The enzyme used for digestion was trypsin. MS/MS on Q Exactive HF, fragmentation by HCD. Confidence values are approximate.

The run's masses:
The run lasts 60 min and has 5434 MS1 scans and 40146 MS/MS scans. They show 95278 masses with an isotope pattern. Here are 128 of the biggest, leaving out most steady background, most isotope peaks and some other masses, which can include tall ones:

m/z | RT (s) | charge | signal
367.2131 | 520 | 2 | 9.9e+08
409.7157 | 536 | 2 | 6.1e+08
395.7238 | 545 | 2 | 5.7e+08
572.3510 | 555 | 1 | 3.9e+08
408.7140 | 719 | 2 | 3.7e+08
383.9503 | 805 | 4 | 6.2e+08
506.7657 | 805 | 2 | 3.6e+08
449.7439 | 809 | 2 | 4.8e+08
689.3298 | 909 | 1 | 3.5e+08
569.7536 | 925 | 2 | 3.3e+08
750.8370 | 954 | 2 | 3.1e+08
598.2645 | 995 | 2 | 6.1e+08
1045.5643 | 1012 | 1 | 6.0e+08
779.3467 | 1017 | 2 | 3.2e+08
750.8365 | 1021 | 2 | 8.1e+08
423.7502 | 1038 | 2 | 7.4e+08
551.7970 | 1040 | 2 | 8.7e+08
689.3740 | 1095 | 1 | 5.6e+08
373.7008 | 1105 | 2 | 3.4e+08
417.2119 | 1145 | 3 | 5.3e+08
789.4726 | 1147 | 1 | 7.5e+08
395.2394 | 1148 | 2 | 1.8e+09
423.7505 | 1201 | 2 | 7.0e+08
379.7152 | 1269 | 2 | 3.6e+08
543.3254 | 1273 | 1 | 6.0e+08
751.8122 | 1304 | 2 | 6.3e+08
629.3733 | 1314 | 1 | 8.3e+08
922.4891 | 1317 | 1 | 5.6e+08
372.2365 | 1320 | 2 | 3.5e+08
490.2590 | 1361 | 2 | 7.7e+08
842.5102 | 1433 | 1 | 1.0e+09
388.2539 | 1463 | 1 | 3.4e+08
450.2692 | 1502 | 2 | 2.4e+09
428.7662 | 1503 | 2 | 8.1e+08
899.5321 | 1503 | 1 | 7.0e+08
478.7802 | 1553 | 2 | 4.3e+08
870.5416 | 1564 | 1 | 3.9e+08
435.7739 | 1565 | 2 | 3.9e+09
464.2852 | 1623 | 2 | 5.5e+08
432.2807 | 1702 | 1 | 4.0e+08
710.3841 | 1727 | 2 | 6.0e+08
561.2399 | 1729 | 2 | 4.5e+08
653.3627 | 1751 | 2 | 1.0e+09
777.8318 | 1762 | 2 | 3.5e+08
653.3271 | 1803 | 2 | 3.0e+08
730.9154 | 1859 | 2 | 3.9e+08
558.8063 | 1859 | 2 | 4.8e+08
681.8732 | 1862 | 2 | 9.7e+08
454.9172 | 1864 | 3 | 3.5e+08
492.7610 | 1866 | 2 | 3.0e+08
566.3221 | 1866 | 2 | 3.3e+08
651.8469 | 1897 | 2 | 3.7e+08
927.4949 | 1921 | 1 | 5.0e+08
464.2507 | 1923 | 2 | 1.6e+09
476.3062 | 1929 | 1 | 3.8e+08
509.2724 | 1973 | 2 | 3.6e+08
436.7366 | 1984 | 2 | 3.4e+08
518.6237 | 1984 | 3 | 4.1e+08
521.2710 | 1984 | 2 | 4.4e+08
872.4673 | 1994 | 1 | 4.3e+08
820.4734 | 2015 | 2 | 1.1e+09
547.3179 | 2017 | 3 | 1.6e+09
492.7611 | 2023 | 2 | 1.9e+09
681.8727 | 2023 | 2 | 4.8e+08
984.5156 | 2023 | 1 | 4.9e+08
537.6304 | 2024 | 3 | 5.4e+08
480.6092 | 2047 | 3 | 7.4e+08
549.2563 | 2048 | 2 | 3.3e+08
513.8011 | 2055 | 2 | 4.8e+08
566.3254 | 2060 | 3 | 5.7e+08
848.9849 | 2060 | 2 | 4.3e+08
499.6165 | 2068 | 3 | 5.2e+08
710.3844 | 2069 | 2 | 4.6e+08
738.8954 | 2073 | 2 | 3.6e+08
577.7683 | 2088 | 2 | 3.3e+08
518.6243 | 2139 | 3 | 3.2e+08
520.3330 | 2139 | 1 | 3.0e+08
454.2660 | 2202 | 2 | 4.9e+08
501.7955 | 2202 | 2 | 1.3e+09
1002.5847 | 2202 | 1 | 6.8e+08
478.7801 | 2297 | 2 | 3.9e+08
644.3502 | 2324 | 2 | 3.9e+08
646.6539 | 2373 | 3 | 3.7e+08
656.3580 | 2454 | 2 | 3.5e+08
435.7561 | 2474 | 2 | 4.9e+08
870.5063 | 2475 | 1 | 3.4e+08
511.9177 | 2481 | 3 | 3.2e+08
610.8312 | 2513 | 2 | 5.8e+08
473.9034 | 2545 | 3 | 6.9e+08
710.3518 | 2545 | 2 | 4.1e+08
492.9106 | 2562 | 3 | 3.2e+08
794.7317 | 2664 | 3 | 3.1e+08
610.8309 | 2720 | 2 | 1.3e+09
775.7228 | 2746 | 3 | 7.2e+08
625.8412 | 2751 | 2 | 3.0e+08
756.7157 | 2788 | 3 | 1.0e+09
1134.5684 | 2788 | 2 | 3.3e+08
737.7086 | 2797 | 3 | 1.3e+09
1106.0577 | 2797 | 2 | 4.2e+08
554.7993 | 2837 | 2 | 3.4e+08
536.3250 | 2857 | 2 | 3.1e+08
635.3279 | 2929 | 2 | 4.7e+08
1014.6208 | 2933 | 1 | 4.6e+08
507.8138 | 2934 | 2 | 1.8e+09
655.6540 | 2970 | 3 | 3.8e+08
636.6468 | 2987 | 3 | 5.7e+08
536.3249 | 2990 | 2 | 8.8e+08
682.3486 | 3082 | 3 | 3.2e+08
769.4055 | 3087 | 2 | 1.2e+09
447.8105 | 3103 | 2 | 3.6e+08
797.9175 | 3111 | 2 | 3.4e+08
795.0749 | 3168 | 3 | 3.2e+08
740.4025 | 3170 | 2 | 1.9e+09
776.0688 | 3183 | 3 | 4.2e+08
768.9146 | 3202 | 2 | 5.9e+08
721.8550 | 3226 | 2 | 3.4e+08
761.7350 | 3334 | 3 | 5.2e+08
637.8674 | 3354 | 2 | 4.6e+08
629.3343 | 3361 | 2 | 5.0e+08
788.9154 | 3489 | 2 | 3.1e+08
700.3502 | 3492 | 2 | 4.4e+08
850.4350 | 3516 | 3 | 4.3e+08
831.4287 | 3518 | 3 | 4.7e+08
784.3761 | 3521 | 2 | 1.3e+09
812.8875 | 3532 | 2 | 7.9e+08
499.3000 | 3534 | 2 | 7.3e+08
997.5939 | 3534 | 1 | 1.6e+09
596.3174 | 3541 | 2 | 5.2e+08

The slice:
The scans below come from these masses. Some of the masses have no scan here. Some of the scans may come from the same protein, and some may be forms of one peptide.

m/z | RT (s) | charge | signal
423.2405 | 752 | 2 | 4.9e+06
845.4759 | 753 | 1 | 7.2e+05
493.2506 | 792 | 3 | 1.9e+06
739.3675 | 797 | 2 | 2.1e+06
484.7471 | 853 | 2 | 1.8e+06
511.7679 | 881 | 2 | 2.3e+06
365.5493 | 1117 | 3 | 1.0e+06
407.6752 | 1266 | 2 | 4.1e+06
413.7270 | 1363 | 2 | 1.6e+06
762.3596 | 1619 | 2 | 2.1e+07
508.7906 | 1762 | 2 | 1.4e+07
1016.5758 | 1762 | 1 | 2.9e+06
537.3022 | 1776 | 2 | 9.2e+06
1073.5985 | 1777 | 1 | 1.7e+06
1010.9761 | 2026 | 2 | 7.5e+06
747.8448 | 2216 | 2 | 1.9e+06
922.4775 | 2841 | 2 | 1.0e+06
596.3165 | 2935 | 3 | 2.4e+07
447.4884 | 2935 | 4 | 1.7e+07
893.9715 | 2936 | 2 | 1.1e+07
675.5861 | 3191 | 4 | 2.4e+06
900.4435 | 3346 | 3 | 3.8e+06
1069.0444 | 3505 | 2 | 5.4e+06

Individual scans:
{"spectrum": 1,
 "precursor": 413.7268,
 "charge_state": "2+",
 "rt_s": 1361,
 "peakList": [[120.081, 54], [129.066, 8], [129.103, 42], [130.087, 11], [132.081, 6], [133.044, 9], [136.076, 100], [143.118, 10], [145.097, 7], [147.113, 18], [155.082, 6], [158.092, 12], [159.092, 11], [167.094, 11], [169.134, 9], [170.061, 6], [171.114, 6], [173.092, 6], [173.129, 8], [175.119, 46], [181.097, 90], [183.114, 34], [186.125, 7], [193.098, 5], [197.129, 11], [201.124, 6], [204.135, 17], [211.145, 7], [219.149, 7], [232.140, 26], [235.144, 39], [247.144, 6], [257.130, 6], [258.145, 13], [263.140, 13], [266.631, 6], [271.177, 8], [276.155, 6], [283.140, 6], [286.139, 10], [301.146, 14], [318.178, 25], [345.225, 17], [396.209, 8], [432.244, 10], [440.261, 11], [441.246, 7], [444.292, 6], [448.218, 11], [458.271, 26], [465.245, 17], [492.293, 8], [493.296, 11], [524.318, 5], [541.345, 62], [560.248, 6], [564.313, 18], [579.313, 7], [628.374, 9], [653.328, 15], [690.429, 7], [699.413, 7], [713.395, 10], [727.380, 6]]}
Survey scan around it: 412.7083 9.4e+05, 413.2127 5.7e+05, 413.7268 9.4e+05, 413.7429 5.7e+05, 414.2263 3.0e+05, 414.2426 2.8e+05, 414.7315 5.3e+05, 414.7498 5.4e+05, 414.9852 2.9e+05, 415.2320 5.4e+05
Shortlist: {"VYVFNGK": "99%"}
Peak annotations:
m/z 136.076: Imm-Y
m/z 120.081: Imm-F
m/z 129.103: y1-H2O
m/z 235.144: a2
m/z 318.178: y3
m/z 147.113: y1
m/z 564.313: y5
m/z 204.135: y2
m/z 465.245: y4
m/z 301.146: y3-NH3
m/z 263.140: b2
m/z 448.218: y4-NH3
m/z 130.087: y1-NH3
m/z 186.125: y2-H2O
m/z 727.380: y6

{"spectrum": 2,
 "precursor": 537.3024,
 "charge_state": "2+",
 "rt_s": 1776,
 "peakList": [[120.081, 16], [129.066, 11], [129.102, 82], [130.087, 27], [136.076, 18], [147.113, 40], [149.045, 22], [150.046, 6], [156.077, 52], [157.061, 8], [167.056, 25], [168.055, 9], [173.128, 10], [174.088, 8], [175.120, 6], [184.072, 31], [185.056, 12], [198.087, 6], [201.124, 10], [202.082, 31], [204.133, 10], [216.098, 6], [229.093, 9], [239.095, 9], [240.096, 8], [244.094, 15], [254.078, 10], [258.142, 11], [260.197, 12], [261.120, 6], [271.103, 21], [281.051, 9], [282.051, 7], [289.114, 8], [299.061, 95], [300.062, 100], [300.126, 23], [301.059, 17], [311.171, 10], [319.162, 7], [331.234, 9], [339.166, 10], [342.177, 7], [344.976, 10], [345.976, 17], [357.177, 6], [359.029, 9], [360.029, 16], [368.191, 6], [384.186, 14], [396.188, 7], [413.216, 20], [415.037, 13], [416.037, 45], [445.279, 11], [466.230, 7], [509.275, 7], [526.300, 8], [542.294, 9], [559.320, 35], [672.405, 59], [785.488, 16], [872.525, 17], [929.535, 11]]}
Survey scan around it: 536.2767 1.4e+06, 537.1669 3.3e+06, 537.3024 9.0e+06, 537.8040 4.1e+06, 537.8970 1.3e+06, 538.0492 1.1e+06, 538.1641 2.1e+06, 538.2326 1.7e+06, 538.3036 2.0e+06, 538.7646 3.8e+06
Shortlist: {"[Carbamidomethyl]-SGSLLNNAIK": "85%"}
Peak annotations:
m/z 129.102: y1-H2O
m/z 672.405: y6
m/z 147.113: y1
m/z 559.320: y5
m/z 202.082: b2
m/z 184.072: b2-H2O
m/z 130.087: y1-NH3
m/z 271.103: b3-H2O
m/z 413.216: internal LNNA
m/z 872.525: y8
m/z 785.488: y7
m/z 384.186: b4-H2O
m/z 260.197: y2
m/z 929.535: y9
m/z 445.279: y4
m/z 331.234: y3
m/z 542.294: y5-NH3
m/z 289.114: b3
m/z 174.088: a2
m/z 342.177: internal LNN
m/z 261.120: a3

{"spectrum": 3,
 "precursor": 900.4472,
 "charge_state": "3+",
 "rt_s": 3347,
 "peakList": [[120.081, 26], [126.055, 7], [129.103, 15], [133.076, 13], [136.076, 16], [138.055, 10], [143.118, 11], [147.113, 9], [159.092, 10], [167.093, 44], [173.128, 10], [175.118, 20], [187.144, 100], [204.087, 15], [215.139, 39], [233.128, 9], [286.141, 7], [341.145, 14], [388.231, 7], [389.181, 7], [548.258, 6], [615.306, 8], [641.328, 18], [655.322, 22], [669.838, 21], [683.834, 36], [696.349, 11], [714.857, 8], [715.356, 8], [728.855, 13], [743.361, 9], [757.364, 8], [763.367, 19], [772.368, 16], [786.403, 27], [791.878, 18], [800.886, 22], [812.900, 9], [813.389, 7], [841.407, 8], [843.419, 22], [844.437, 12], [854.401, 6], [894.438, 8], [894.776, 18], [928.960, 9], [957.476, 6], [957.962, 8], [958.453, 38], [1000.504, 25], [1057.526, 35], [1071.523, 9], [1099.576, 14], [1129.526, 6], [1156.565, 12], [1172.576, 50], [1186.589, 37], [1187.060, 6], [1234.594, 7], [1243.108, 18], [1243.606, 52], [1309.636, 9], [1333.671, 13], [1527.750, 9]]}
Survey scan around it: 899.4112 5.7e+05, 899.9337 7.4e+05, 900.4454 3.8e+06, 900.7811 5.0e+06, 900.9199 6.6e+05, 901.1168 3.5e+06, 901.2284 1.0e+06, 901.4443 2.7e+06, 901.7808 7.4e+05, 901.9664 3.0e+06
Shortlist: {"TILDDLRTEDHFSVVDFNH[Carbamidomethyl]NVR": "70%"}
Peak annotations:
m/z 187.144: a2
m/z 1243.606: y10
m/z 1172.576: b10
m/z 215.139: b2
m/z 958.453: y7
m/z 1057.526: y8
m/z 120.081: Imm-F
m/z 843.419: y6
m/z 655.322: b11^2+
m/z 175.118: y1
m/z 763.367: b13-H2O^2+
m/z 1243.108: y20^2+
m/z 894.776: p-NH3^3+
m/z 772.368: b13^2+
m/z 728.855: b12^2+
m/z 1156.565: y9
m/z 696.349: y5
m/z 928.960: b16^2+
m/z 1071.523: y17^2+
m/z 1527.750: y12
m/z 812.900: b14-H2O^2+
m/z 1309.636: b11
m/z 894.438: p-H2O^3+
m/z 388.231: y3
m/z 1234.594: y20-NH3^2+
m/z 813.389: b14-NH3^2+

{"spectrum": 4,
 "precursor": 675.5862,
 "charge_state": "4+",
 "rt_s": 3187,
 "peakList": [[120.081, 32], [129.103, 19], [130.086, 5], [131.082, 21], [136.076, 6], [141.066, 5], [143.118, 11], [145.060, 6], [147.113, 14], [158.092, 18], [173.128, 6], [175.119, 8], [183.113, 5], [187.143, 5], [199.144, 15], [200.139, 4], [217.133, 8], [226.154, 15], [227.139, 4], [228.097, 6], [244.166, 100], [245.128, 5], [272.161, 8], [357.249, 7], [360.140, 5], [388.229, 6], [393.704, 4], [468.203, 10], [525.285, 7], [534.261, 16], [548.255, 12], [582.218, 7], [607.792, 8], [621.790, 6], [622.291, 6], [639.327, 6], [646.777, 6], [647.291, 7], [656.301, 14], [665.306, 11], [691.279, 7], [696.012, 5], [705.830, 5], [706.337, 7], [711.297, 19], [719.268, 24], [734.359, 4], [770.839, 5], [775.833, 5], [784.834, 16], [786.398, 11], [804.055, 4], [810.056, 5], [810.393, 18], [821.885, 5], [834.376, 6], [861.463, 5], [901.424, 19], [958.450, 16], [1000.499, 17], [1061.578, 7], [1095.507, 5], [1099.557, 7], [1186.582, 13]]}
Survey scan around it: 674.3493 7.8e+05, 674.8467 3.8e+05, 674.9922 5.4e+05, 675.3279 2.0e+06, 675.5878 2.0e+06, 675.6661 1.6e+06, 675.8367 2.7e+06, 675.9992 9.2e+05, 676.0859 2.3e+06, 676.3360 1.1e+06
Shortlist: {"[Carbamidomethyl]-TILDDLRTEDHFSVVDFNHNVR": "25%", "TILDDLRTEDH[Carbamidomethyl]FSVVDFNHNVR": "5%"}
Positional isomers that this scan does not fully resolve.
Peak annotations, taking the likeliest candidate:
m/z 244.166: a2
m/z 120.081: Imm-F
m/z 131.082: a1
m/z 901.424: y7
m/z 158.092: y1-NH3
m/z 1000.499: y8
m/z 534.261: b13^3+
m/z 199.144: internal VV
m/z 1186.582: y10
m/z 786.398: y6
m/z 175.119: y1
m/z 272.161: b2
m/z 607.792: y20^4+
m/z 1099.557: y9
m/z 357.249: a3
m/z 525.285: y4
m/z 639.327: y5
m/z 388.229: y3
m/z 810.056: y20^3+
m/z 393.704: y6^2+

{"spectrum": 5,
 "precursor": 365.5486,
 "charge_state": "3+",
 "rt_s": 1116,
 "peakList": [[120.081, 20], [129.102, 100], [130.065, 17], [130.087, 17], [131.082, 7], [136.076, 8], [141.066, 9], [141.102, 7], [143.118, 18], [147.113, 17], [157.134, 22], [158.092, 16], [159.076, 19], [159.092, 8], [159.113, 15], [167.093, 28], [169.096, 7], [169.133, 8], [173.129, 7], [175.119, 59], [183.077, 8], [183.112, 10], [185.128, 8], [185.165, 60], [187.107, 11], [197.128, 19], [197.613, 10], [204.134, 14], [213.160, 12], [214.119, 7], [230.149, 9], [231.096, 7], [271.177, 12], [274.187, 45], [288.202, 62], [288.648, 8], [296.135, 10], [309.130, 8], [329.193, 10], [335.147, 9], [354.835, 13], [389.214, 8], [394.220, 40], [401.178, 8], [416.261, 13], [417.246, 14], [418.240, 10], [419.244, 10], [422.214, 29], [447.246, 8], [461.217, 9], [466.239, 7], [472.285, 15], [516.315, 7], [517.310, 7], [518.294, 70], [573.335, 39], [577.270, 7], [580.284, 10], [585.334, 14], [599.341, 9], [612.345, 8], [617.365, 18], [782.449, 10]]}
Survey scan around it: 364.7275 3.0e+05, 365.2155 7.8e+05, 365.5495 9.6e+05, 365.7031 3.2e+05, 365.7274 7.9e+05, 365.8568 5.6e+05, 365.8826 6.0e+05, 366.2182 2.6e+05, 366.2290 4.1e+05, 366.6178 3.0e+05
Shortlist: {"LAQGLTH[Carbamidomethyl]LGK": "40%"}
Peak annotations:
m/z 129.102: y1-H2O
m/z 157.134: a2
m/z 130.087: y1-NH3
m/z 147.113: y1
m/z 159.113: y3^2+
m/z 204.134: y2
m/z 187.107: y2-NH3
m/z 782.449: y7
m/z 447.246: y8-NH3^2+
m/z 612.345: y5
m/z 185.128: b2

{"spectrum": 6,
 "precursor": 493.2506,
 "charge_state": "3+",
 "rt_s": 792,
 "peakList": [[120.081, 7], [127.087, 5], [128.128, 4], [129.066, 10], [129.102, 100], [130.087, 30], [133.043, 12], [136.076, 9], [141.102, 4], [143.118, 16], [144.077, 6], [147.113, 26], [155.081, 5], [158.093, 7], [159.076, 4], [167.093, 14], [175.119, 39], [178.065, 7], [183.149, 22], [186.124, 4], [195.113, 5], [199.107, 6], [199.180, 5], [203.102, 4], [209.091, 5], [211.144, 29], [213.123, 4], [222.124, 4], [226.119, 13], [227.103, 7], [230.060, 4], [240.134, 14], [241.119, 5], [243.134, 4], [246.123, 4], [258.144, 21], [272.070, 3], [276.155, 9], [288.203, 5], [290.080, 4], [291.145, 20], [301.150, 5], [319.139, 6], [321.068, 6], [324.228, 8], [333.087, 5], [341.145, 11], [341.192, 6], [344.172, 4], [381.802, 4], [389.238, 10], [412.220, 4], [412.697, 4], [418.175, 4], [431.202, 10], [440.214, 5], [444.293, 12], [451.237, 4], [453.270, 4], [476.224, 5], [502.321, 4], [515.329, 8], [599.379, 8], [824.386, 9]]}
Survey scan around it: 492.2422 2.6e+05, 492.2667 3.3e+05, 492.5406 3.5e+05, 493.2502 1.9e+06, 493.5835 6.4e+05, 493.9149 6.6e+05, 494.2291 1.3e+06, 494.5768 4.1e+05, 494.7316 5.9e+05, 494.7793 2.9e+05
Shortlist: {"LPENVTPEEQH[Carbamidomethyl]K": "40%"}
Peak annotations:
m/z 129.102: y1-H2O
m/z 130.087: y1-NH3
m/z 211.144: b2
m/z 147.113: y1
m/z 183.149: a2
m/z 824.386: y6
m/z 341.192: y2
m/z 412.697: y6^2+
m/z 451.237: y3-H2O

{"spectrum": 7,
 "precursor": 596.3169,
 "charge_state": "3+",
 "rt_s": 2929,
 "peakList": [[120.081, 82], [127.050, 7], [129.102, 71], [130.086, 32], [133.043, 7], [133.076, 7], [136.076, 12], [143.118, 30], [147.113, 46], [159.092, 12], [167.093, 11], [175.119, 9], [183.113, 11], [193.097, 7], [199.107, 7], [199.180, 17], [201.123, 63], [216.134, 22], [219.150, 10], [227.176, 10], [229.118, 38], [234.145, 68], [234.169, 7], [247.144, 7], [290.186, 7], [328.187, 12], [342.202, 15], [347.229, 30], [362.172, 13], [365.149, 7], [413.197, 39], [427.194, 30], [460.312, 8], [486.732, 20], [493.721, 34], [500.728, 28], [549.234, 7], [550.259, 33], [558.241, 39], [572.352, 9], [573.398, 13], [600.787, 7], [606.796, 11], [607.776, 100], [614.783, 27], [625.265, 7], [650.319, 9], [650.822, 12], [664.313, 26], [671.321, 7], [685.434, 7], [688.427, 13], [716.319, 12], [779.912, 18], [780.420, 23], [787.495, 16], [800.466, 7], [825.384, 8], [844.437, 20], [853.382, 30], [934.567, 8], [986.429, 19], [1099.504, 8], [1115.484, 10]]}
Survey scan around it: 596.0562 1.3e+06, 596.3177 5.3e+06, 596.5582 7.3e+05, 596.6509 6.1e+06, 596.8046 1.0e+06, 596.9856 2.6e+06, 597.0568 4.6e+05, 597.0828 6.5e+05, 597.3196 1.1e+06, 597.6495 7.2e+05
Shortlist: {"VESDREHFVDLLLSK": "99%"}
Peak annotations:
m/z 607.776: b10^2+
m/z 120.081: Imm-F
m/z 129.102: y1-H2O
m/z 234.145: y2
m/z 201.123: a2
m/z 147.113: y1
m/z 229.118: b2
m/z 550.259: b9^2+
m/z 130.086: y1-NH3
m/z 427.194: b7^2+
m/z 347.229: y3
m/z 853.382: b7
m/z 500.728: b8^2+
m/z 664.313: b11^2+
m/z 780.420: y13^2+ isotope
m/z 216.134: y2-H2O
m/z 844.437: y14^2+
m/z 779.912: y13^2+
m/z 199.180: internal LL-CO
m/z 787.495: y7
m/z 342.202: internal DLL
m/z 362.172: internal FVD
m/z 688.427: y6
m/z 573.398: y5
m/z 716.319: b6
m/z 328.187: internal VDL
m/z 219.150: internal FV-CO
m/z 227.176: internal LL
m/z 825.384: a7
m/z 1099.504: b9
m/z 460.312: y4
m/z 934.567: y8
m/z 247.144: internal FV

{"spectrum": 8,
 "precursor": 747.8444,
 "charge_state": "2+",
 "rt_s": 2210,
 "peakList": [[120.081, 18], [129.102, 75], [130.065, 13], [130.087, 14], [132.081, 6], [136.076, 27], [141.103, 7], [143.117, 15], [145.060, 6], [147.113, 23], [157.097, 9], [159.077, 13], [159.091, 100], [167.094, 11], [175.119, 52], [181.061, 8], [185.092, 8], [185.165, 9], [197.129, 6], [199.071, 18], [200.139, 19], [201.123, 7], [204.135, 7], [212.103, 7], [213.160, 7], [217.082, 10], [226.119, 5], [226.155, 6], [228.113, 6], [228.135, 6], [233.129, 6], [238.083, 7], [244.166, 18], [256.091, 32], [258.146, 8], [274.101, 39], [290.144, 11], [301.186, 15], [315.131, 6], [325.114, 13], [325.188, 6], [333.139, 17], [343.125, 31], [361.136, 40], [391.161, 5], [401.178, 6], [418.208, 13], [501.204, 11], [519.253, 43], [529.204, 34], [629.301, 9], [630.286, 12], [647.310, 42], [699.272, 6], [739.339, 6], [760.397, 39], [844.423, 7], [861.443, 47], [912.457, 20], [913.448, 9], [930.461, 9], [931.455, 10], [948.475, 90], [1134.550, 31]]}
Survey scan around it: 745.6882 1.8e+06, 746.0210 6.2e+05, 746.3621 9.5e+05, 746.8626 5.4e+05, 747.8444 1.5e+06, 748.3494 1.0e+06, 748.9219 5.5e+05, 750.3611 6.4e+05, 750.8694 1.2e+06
Shortlist: {"[Formyl]-STGSWSTLQTQDR": "90%"}
Peak annotations:
m/z 159.091: Imm-W
m/z 948.475: y8
m/z 175.119: y1
m/z 861.443: y7
m/z 519.253: y4
m/z 647.310: y5
m/z 361.136: b4
m/z 760.397: y6
m/z 274.101: b3
m/z 529.204: b5-H2O
m/z 256.091: b3-H2O
m/z 343.125: b4-H2O
m/z 1134.550: y9
m/z 199.071: b2-H2O
m/z 333.139: a4
m/z 418.208: y3
m/z 159.077: internal TG
m/z 630.286: y5-NH3
m/z 290.144: y2
m/z 931.455: y8-NH3
m/z 217.082: b2
m/z 629.301: y5-H2O
m/z 930.461: y8-H2O
m/z 844.423: y7-NH3
m/z 401.178: y3-NH3
m/z 739.339: p-NH3^2+
m/z 145.060: internal GS

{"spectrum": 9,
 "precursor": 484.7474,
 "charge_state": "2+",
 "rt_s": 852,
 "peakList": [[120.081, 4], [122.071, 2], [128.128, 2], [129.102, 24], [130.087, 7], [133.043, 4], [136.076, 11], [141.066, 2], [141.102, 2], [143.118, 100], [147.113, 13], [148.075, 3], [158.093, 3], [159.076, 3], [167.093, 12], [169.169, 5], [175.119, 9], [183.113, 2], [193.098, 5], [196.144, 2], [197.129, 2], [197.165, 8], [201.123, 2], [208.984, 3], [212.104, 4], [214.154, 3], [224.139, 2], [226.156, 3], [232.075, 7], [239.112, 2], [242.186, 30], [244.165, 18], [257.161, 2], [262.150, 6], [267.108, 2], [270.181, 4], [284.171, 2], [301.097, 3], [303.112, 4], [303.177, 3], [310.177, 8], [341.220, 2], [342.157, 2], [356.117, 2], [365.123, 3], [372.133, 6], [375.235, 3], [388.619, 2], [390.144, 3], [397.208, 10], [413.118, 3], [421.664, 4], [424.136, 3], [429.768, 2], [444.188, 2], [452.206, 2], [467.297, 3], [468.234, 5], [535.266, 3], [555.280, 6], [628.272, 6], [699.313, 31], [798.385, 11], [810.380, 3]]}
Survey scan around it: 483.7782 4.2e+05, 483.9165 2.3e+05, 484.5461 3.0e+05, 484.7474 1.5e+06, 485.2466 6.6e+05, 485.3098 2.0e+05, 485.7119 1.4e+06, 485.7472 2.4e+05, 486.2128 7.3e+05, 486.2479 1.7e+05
Shortlist: {"[Carbamidomethyl]-IVAC[Carbamidomethyl]ASYK": "90%"}
Peak annotations:
m/z 143.118: a1
m/z 699.313: y6
m/z 242.186: a2
m/z 129.102: y1-H2O
m/z 147.113: y1
m/z 798.385: y7
m/z 136.076: Imm-Y
m/z 397.208: y3
m/z 310.177: y2
m/z 232.075: internal AC[Carbamidomethyl]
m/z 130.087: y1-NH3
m/z 628.272: y5
m/z 133.043: Imm-C(cam)
m/z 303.112: internal AC[Carbamidomethyl]A
m/z 270.181: b2
m/z 159.076: internal AS
m/z 390.144: internal AC[Carbamidomethyl]AS
m/z 141.066: internal AS-H2O
m/z 341.220: b3

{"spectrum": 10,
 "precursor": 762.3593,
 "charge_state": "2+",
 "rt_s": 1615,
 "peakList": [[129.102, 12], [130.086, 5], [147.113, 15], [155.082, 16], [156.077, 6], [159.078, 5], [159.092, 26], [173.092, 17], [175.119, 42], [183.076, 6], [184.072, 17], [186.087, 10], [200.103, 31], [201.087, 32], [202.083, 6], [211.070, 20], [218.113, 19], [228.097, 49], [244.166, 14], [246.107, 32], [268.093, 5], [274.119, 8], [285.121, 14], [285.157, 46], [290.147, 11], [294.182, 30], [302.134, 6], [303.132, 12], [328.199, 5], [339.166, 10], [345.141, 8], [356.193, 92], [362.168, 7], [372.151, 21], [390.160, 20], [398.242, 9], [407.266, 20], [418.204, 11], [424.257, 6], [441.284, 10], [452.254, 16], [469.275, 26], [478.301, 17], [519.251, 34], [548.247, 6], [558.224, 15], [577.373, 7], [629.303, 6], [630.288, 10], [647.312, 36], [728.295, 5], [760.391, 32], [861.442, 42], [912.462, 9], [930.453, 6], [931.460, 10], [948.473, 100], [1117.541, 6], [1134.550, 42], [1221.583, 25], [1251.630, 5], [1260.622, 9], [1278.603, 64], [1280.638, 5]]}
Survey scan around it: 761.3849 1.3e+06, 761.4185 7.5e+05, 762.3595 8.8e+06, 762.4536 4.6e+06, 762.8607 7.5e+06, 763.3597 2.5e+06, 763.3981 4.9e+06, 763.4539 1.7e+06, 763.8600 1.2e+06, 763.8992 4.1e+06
Relative to scan 8, the neutral mass is about 29.03 Da heavier. The peaks in common include that scan's y2, y3, y4, y5, y6, y7, y8 and y9. Shifted by that mass: that scan's b2 to 246.107, b3 to 303.132, b4 to 390.160.
Shortlist: {"[Carbamidomethyl]-STGSWSTLQTQDR": "70%"}
Peak annotations:
m/z 948.473: y8
m/z 1278.603: y11
m/z 228.097: b2-H2O
m/z 175.119: y1
m/z 861.442: y7
m/z 1134.550: y9
m/z 647.312: y5
m/z 519.251: y4
m/z 760.391: y6
m/z 246.107: b2
m/z 159.092: Imm-W
m/z 1221.583: y10
m/z 372.151: b4-H2O
m/z 390.160: b4
m/z 218.113: a2
m/z 558.224: b5-H2O
m/z 285.121: b3-H2O
m/z 303.132: b3
m/z 290.147: y2
m/z 418.204: y3
m/z 630.288: y5-NH3
m/z 345.141: internal TQD
m/z 274.119: internal SW
m/z 362.168: a4
m/z 629.303: y5-H2O
m/z 930.453: y8-H2O
m/z 159.078: internal TG

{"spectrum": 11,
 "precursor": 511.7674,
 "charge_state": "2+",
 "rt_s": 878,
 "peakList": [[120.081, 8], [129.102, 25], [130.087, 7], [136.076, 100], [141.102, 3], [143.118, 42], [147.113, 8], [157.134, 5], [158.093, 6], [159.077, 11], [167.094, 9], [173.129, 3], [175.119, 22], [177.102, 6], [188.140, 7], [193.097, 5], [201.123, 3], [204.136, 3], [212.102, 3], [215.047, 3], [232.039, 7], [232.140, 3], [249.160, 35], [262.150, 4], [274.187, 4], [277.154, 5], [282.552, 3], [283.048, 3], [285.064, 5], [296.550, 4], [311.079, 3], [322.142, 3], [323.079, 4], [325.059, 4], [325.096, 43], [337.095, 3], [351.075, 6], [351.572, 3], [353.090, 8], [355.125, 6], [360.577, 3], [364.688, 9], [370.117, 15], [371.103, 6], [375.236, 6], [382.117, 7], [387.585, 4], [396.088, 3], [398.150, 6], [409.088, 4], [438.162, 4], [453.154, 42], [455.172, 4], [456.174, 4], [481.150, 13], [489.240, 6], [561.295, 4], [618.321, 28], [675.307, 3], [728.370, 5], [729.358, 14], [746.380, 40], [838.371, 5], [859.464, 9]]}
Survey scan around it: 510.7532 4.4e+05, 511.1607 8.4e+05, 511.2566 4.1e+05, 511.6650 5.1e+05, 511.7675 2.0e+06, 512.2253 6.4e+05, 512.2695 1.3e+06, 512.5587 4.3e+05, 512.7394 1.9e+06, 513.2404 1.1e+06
Shortlist: {"YLQGE[Carbamidomethyl]TVR": "90%"}
Peak annotations:
m/z 136.076: Imm-Y
m/z 746.380: y6
m/z 249.160: a2
m/z 618.321: y5
m/z 175.119: y1
m/z 729.358: y6-NH3
m/z 364.688: y6-H2O^2+
m/z 859.464: y7
m/z 158.093: y1-NH3
m/z 375.236: y3
m/z 728.370: y6-H2O
m/z 277.154: b2
m/z 274.187: y2
m/z 561.295: y4
m/z 173.129: internal TV-CO
m/z 201.123: internal TV

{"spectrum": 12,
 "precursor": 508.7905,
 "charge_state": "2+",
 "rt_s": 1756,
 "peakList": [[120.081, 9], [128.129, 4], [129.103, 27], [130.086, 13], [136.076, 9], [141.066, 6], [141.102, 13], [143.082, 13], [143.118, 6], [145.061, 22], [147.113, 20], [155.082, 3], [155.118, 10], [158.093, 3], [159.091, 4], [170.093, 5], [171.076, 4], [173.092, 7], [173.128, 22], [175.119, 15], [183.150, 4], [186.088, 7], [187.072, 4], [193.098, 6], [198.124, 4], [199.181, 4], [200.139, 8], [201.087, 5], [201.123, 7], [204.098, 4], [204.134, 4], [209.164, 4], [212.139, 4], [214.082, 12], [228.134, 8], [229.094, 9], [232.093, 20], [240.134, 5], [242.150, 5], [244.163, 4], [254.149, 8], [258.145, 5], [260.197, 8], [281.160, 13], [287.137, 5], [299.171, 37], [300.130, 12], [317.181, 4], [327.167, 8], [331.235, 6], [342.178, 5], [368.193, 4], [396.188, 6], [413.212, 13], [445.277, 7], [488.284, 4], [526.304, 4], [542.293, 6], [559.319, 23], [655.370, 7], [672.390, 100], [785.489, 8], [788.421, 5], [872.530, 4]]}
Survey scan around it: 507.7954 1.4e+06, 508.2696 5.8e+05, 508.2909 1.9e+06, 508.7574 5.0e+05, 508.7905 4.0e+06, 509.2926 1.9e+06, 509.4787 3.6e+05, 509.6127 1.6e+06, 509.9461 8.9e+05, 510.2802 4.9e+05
Compared with scan 2, the neutral mass is about 57.02 Da lighter. Recurring here: that scan's y1, y2, y3, y4, y5 and y7. Moved by the same mass: scan 2's b2 to 145.061, b3 to 232.093.
Shortlist: {"SGSLLNNAIK": "99%"}
Peak annotations:
m/z 299.171: internal NAI
m/z 129.103: y1-H2O
m/z 559.319: y5
m/z 145.061: b2
m/z 147.113: y1
m/z 232.093: b3
m/z 130.086: y1-NH3
m/z 413.212: internal LNNA
m/z 300.130: internal NNA
m/z 214.082: b3-H2O
m/z 327.167: b4-H2O
m/z 785.489: y7
m/z 260.197: y2
m/z 445.277: y4
m/z 542.293: y5-NH3
m/z 331.235: y3
m/z 240.134: internal GSL-H2O
m/z 258.145: internal GSL
m/z 342.178: internal LNN
m/z 204.098: a3

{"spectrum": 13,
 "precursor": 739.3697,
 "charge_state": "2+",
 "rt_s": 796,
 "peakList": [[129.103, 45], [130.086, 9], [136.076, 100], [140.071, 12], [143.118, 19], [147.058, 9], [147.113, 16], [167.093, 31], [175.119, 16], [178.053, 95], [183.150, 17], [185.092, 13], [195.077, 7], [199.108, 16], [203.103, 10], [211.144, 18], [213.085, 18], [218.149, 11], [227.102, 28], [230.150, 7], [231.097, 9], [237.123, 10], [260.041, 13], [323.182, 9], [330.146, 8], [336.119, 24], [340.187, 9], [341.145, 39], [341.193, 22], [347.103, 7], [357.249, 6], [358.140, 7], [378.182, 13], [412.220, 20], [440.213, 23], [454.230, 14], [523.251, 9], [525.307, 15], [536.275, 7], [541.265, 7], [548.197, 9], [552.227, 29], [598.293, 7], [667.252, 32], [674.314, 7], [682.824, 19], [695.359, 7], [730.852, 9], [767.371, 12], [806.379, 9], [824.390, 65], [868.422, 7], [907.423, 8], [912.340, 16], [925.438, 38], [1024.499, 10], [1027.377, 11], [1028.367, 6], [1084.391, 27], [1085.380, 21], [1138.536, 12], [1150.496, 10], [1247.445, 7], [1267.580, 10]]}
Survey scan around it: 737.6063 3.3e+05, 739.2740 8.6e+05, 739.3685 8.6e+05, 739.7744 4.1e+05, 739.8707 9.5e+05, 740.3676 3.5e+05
Shortlist: {"LPENVTPEEQH[Carbamidomethyl]K": "90%"}
Peak annotations:
m/z 824.390: y6
m/z 129.103: y1-H2O
m/z 341.145: internal PEN
m/z 925.438: y7
m/z 440.213: internal PENV
m/z 341.193: y2
m/z 412.220: internal NVTP
m/z 682.824: y11^2+
m/z 211.144: b2
m/z 183.150: a2
m/z 147.113: y1
m/z 454.230: b4
m/z 1138.536: y9
m/z 1024.499: y8
m/z 1267.580: y10
m/z 323.182: y2-H2O
m/z 130.086: y1-NH3
m/z 340.187: b3
m/z 730.852: p-NH3^2+
m/z 806.379: y6-H2O
m/z 907.423: y7-H2O
m/z 598.293: y4
m/z 674.314: y11-NH3^2+
m/z 541.265: internal PENVT
m/z 536.275: b5-NH3

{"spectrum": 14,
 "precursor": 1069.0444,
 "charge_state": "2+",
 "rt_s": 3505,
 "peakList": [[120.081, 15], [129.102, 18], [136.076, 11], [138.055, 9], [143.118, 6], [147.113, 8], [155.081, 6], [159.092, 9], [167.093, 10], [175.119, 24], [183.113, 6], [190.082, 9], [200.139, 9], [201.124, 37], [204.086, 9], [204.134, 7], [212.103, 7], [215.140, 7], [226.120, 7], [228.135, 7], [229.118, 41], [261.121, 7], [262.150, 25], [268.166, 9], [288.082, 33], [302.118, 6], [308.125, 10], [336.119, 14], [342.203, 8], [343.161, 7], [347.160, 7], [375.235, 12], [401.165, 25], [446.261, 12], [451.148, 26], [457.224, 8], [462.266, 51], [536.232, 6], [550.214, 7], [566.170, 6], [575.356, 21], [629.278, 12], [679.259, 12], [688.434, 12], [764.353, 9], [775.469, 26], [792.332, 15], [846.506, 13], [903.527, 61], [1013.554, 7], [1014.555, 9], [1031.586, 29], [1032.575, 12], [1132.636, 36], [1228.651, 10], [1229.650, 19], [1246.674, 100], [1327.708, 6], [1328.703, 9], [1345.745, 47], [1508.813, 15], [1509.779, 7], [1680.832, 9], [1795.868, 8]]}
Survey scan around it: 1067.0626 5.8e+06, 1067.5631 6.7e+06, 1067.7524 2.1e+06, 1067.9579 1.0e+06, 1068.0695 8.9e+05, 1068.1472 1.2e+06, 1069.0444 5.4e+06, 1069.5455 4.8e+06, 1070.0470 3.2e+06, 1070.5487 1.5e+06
Shortlist: {"GDLLDDYVNTQGASLLSLSR": "98%"}
Peak annotations:
m/z 1246.674: y12
m/z 903.527: y9
m/z 462.266: y4
m/z 1345.745: y13
m/z 229.118: internal DL
m/z 201.124: internal SL
m/z 1132.636: y11
m/z 1031.586: y10
m/z 775.469: y7
m/z 262.150: y2
m/z 175.119: y1
m/z 575.356: y5
m/z 1229.650: y12-NH3
m/z 1508.813: y14
m/z 846.506: y8
m/z 375.235: y3
m/z 629.278: b6
m/z 688.434: y6
m/z 136.076: Imm-Y
m/z 1014.555: y10-NH3
m/z 342.203: internal DLL
m/z 183.113: internal SL-H2O

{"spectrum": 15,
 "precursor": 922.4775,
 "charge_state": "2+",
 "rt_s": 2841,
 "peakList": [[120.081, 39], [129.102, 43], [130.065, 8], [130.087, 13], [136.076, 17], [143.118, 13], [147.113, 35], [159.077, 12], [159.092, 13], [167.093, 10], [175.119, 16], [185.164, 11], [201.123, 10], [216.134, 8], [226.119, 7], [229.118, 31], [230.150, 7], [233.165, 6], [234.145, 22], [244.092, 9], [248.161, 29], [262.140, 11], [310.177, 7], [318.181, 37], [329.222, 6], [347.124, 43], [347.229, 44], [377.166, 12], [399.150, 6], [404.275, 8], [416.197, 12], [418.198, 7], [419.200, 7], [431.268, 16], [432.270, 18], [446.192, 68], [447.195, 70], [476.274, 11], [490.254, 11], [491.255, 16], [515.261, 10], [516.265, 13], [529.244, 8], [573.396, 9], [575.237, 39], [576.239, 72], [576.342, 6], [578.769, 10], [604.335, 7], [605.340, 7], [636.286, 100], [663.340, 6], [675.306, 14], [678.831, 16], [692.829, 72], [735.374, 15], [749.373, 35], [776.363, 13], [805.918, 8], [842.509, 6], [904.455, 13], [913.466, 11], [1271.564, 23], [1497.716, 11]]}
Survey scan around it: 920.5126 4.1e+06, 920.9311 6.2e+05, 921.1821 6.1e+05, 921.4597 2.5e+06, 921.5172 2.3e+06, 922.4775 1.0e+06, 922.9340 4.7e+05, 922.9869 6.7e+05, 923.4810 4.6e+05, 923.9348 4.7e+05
Shortlist: {"VESDREH[Carbamidomethyl]FVDLLLSK": "35%", "VESD[Carbamidomethyl]REHFVDLLLSK": "20%", "VESDRE[Carbamidomethyl]HFVDLLLSK": "15%"}
Positional isomers that this scan does not fully resolve.
Peak annotations, taking the likeliest candidate:
m/z 636.286: b10^2+
m/z 692.829: b11^2+
m/z 447.195: b7-NH3^2+
m/z 347.229: y3
m/z 129.102: y1-H2O
m/z 120.081: Imm-F
m/z 749.373: b12^2+
m/z 147.113: y1
m/z 229.118: b2
m/z 1271.564: b10
m/z 234.145: y2
m/z 130.087: y1-NH3
m/z 578.769: b9^2+
m/z 201.123: a2
m/z 573.396: y5
m/z 216.134: y2-H2O
m/z 529.244: b8^2+
m/z 805.918: b13^2+
m/z 329.222: y3-H2O

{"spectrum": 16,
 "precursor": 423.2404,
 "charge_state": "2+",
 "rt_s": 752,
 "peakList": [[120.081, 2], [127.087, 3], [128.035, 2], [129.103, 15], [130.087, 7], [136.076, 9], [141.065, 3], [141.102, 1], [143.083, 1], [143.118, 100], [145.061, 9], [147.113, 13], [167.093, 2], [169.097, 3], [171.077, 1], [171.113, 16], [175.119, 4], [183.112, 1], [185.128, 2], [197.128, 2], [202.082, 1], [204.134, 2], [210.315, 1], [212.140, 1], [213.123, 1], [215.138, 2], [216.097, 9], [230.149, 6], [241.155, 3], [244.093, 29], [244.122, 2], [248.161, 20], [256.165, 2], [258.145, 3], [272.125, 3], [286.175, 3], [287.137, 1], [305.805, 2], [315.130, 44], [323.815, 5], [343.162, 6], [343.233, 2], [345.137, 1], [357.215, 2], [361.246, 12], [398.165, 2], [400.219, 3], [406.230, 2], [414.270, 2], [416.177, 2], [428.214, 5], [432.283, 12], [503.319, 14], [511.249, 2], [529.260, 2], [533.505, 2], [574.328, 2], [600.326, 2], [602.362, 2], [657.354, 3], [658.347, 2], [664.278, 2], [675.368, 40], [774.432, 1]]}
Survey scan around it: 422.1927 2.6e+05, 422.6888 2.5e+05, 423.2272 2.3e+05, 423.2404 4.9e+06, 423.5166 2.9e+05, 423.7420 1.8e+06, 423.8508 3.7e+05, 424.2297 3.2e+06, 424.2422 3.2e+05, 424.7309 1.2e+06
Shortlist: {"AVD[Carbamidomethyl]AALTK": "90%"}
Peak annotations:
m/z 143.118: a2
m/z 315.130: internal D[Carbamidomethyl]AA
m/z 675.368: y6
m/z 244.093: internal D[Carbamidomethyl]A
m/z 248.161: y2
m/z 171.113: b2
m/z 129.103: y1-H2O
m/z 503.319: y5
m/z 147.113: y1
m/z 361.246: y3
m/z 432.283: y4
m/z 216.097: internal D[Carbamidomethyl]A-CO
m/z 130.087: y1-NH3
m/z 343.162: b3
m/z 230.149: y2-H2O
m/z 428.214: internal D[Carbamidomethyl]AAL
m/z 272.125: internal VD[Carbamidomethyl]
m/z 286.175: internal ALT
m/z 657.354: y6-H2O
m/z 185.128: internal AL
m/z 658.347: y6-NH3
m/z 215.138: internal LT
m/z 256.165: internal AAL
m/z 357.215: internal AALT
m/z 343.233: y3-H2O
m/z 414.270: y4-H2O
m/z 197.128: internal LT-H2O
m/z 143.083: internal AA
m/z 774.432: y7

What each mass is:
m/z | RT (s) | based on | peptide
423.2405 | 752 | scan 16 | AVD[Carbamidomethyl]AALTK
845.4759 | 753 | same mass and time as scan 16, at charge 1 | AVD[Carbamidomethyl]AALTK
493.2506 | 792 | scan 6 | LPENVTPEEQH[Carbamidomethyl]K (only a guess)
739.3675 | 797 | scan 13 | LPENVTPEEQH[Carbamidomethyl]K
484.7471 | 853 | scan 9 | [Carbamidomethyl]-IVAC[Carbamidomethyl]ASYK
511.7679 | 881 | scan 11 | YLQGE[Carbamidomethyl]TVR
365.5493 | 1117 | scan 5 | LAQGLTH[Carbamidomethyl]LGK (only a guess)
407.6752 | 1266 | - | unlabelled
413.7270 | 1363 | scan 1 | VYVFNGK
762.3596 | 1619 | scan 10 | [Carbamidomethyl]-STGSWSTLQTQDR (uncertain)
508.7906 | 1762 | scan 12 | SGSLLNNAIK
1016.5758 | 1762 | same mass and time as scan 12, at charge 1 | SGSLLNNAIK
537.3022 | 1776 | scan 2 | [Carbamidomethyl]-SGSLLNNAIK
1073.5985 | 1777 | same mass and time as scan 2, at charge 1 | [Carbamidomethyl]-SGSLLNNAIK
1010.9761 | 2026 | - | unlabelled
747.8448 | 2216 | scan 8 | [Formyl]-STGSWSTLQTQDR
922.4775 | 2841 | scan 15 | VESDREH[Carbamidomethyl]FVDLLLSK (only a guess)
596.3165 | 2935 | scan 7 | VESDREHFVDLLLSK
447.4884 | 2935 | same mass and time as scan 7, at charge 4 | VESDREHFVDLLLSK
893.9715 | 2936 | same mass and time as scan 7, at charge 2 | VESDREHFVDLLLSK
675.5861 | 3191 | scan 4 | [Carbamidomethyl]-TILDDLRTEDHFSVVDFNHNVR (only a guess)
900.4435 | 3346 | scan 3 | TILDDLRTEDHFSVVDFNH[Carbamidomethyl]NVR (uncertain)
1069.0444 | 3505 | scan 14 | GDLLDDYVNTQGASLLSLSR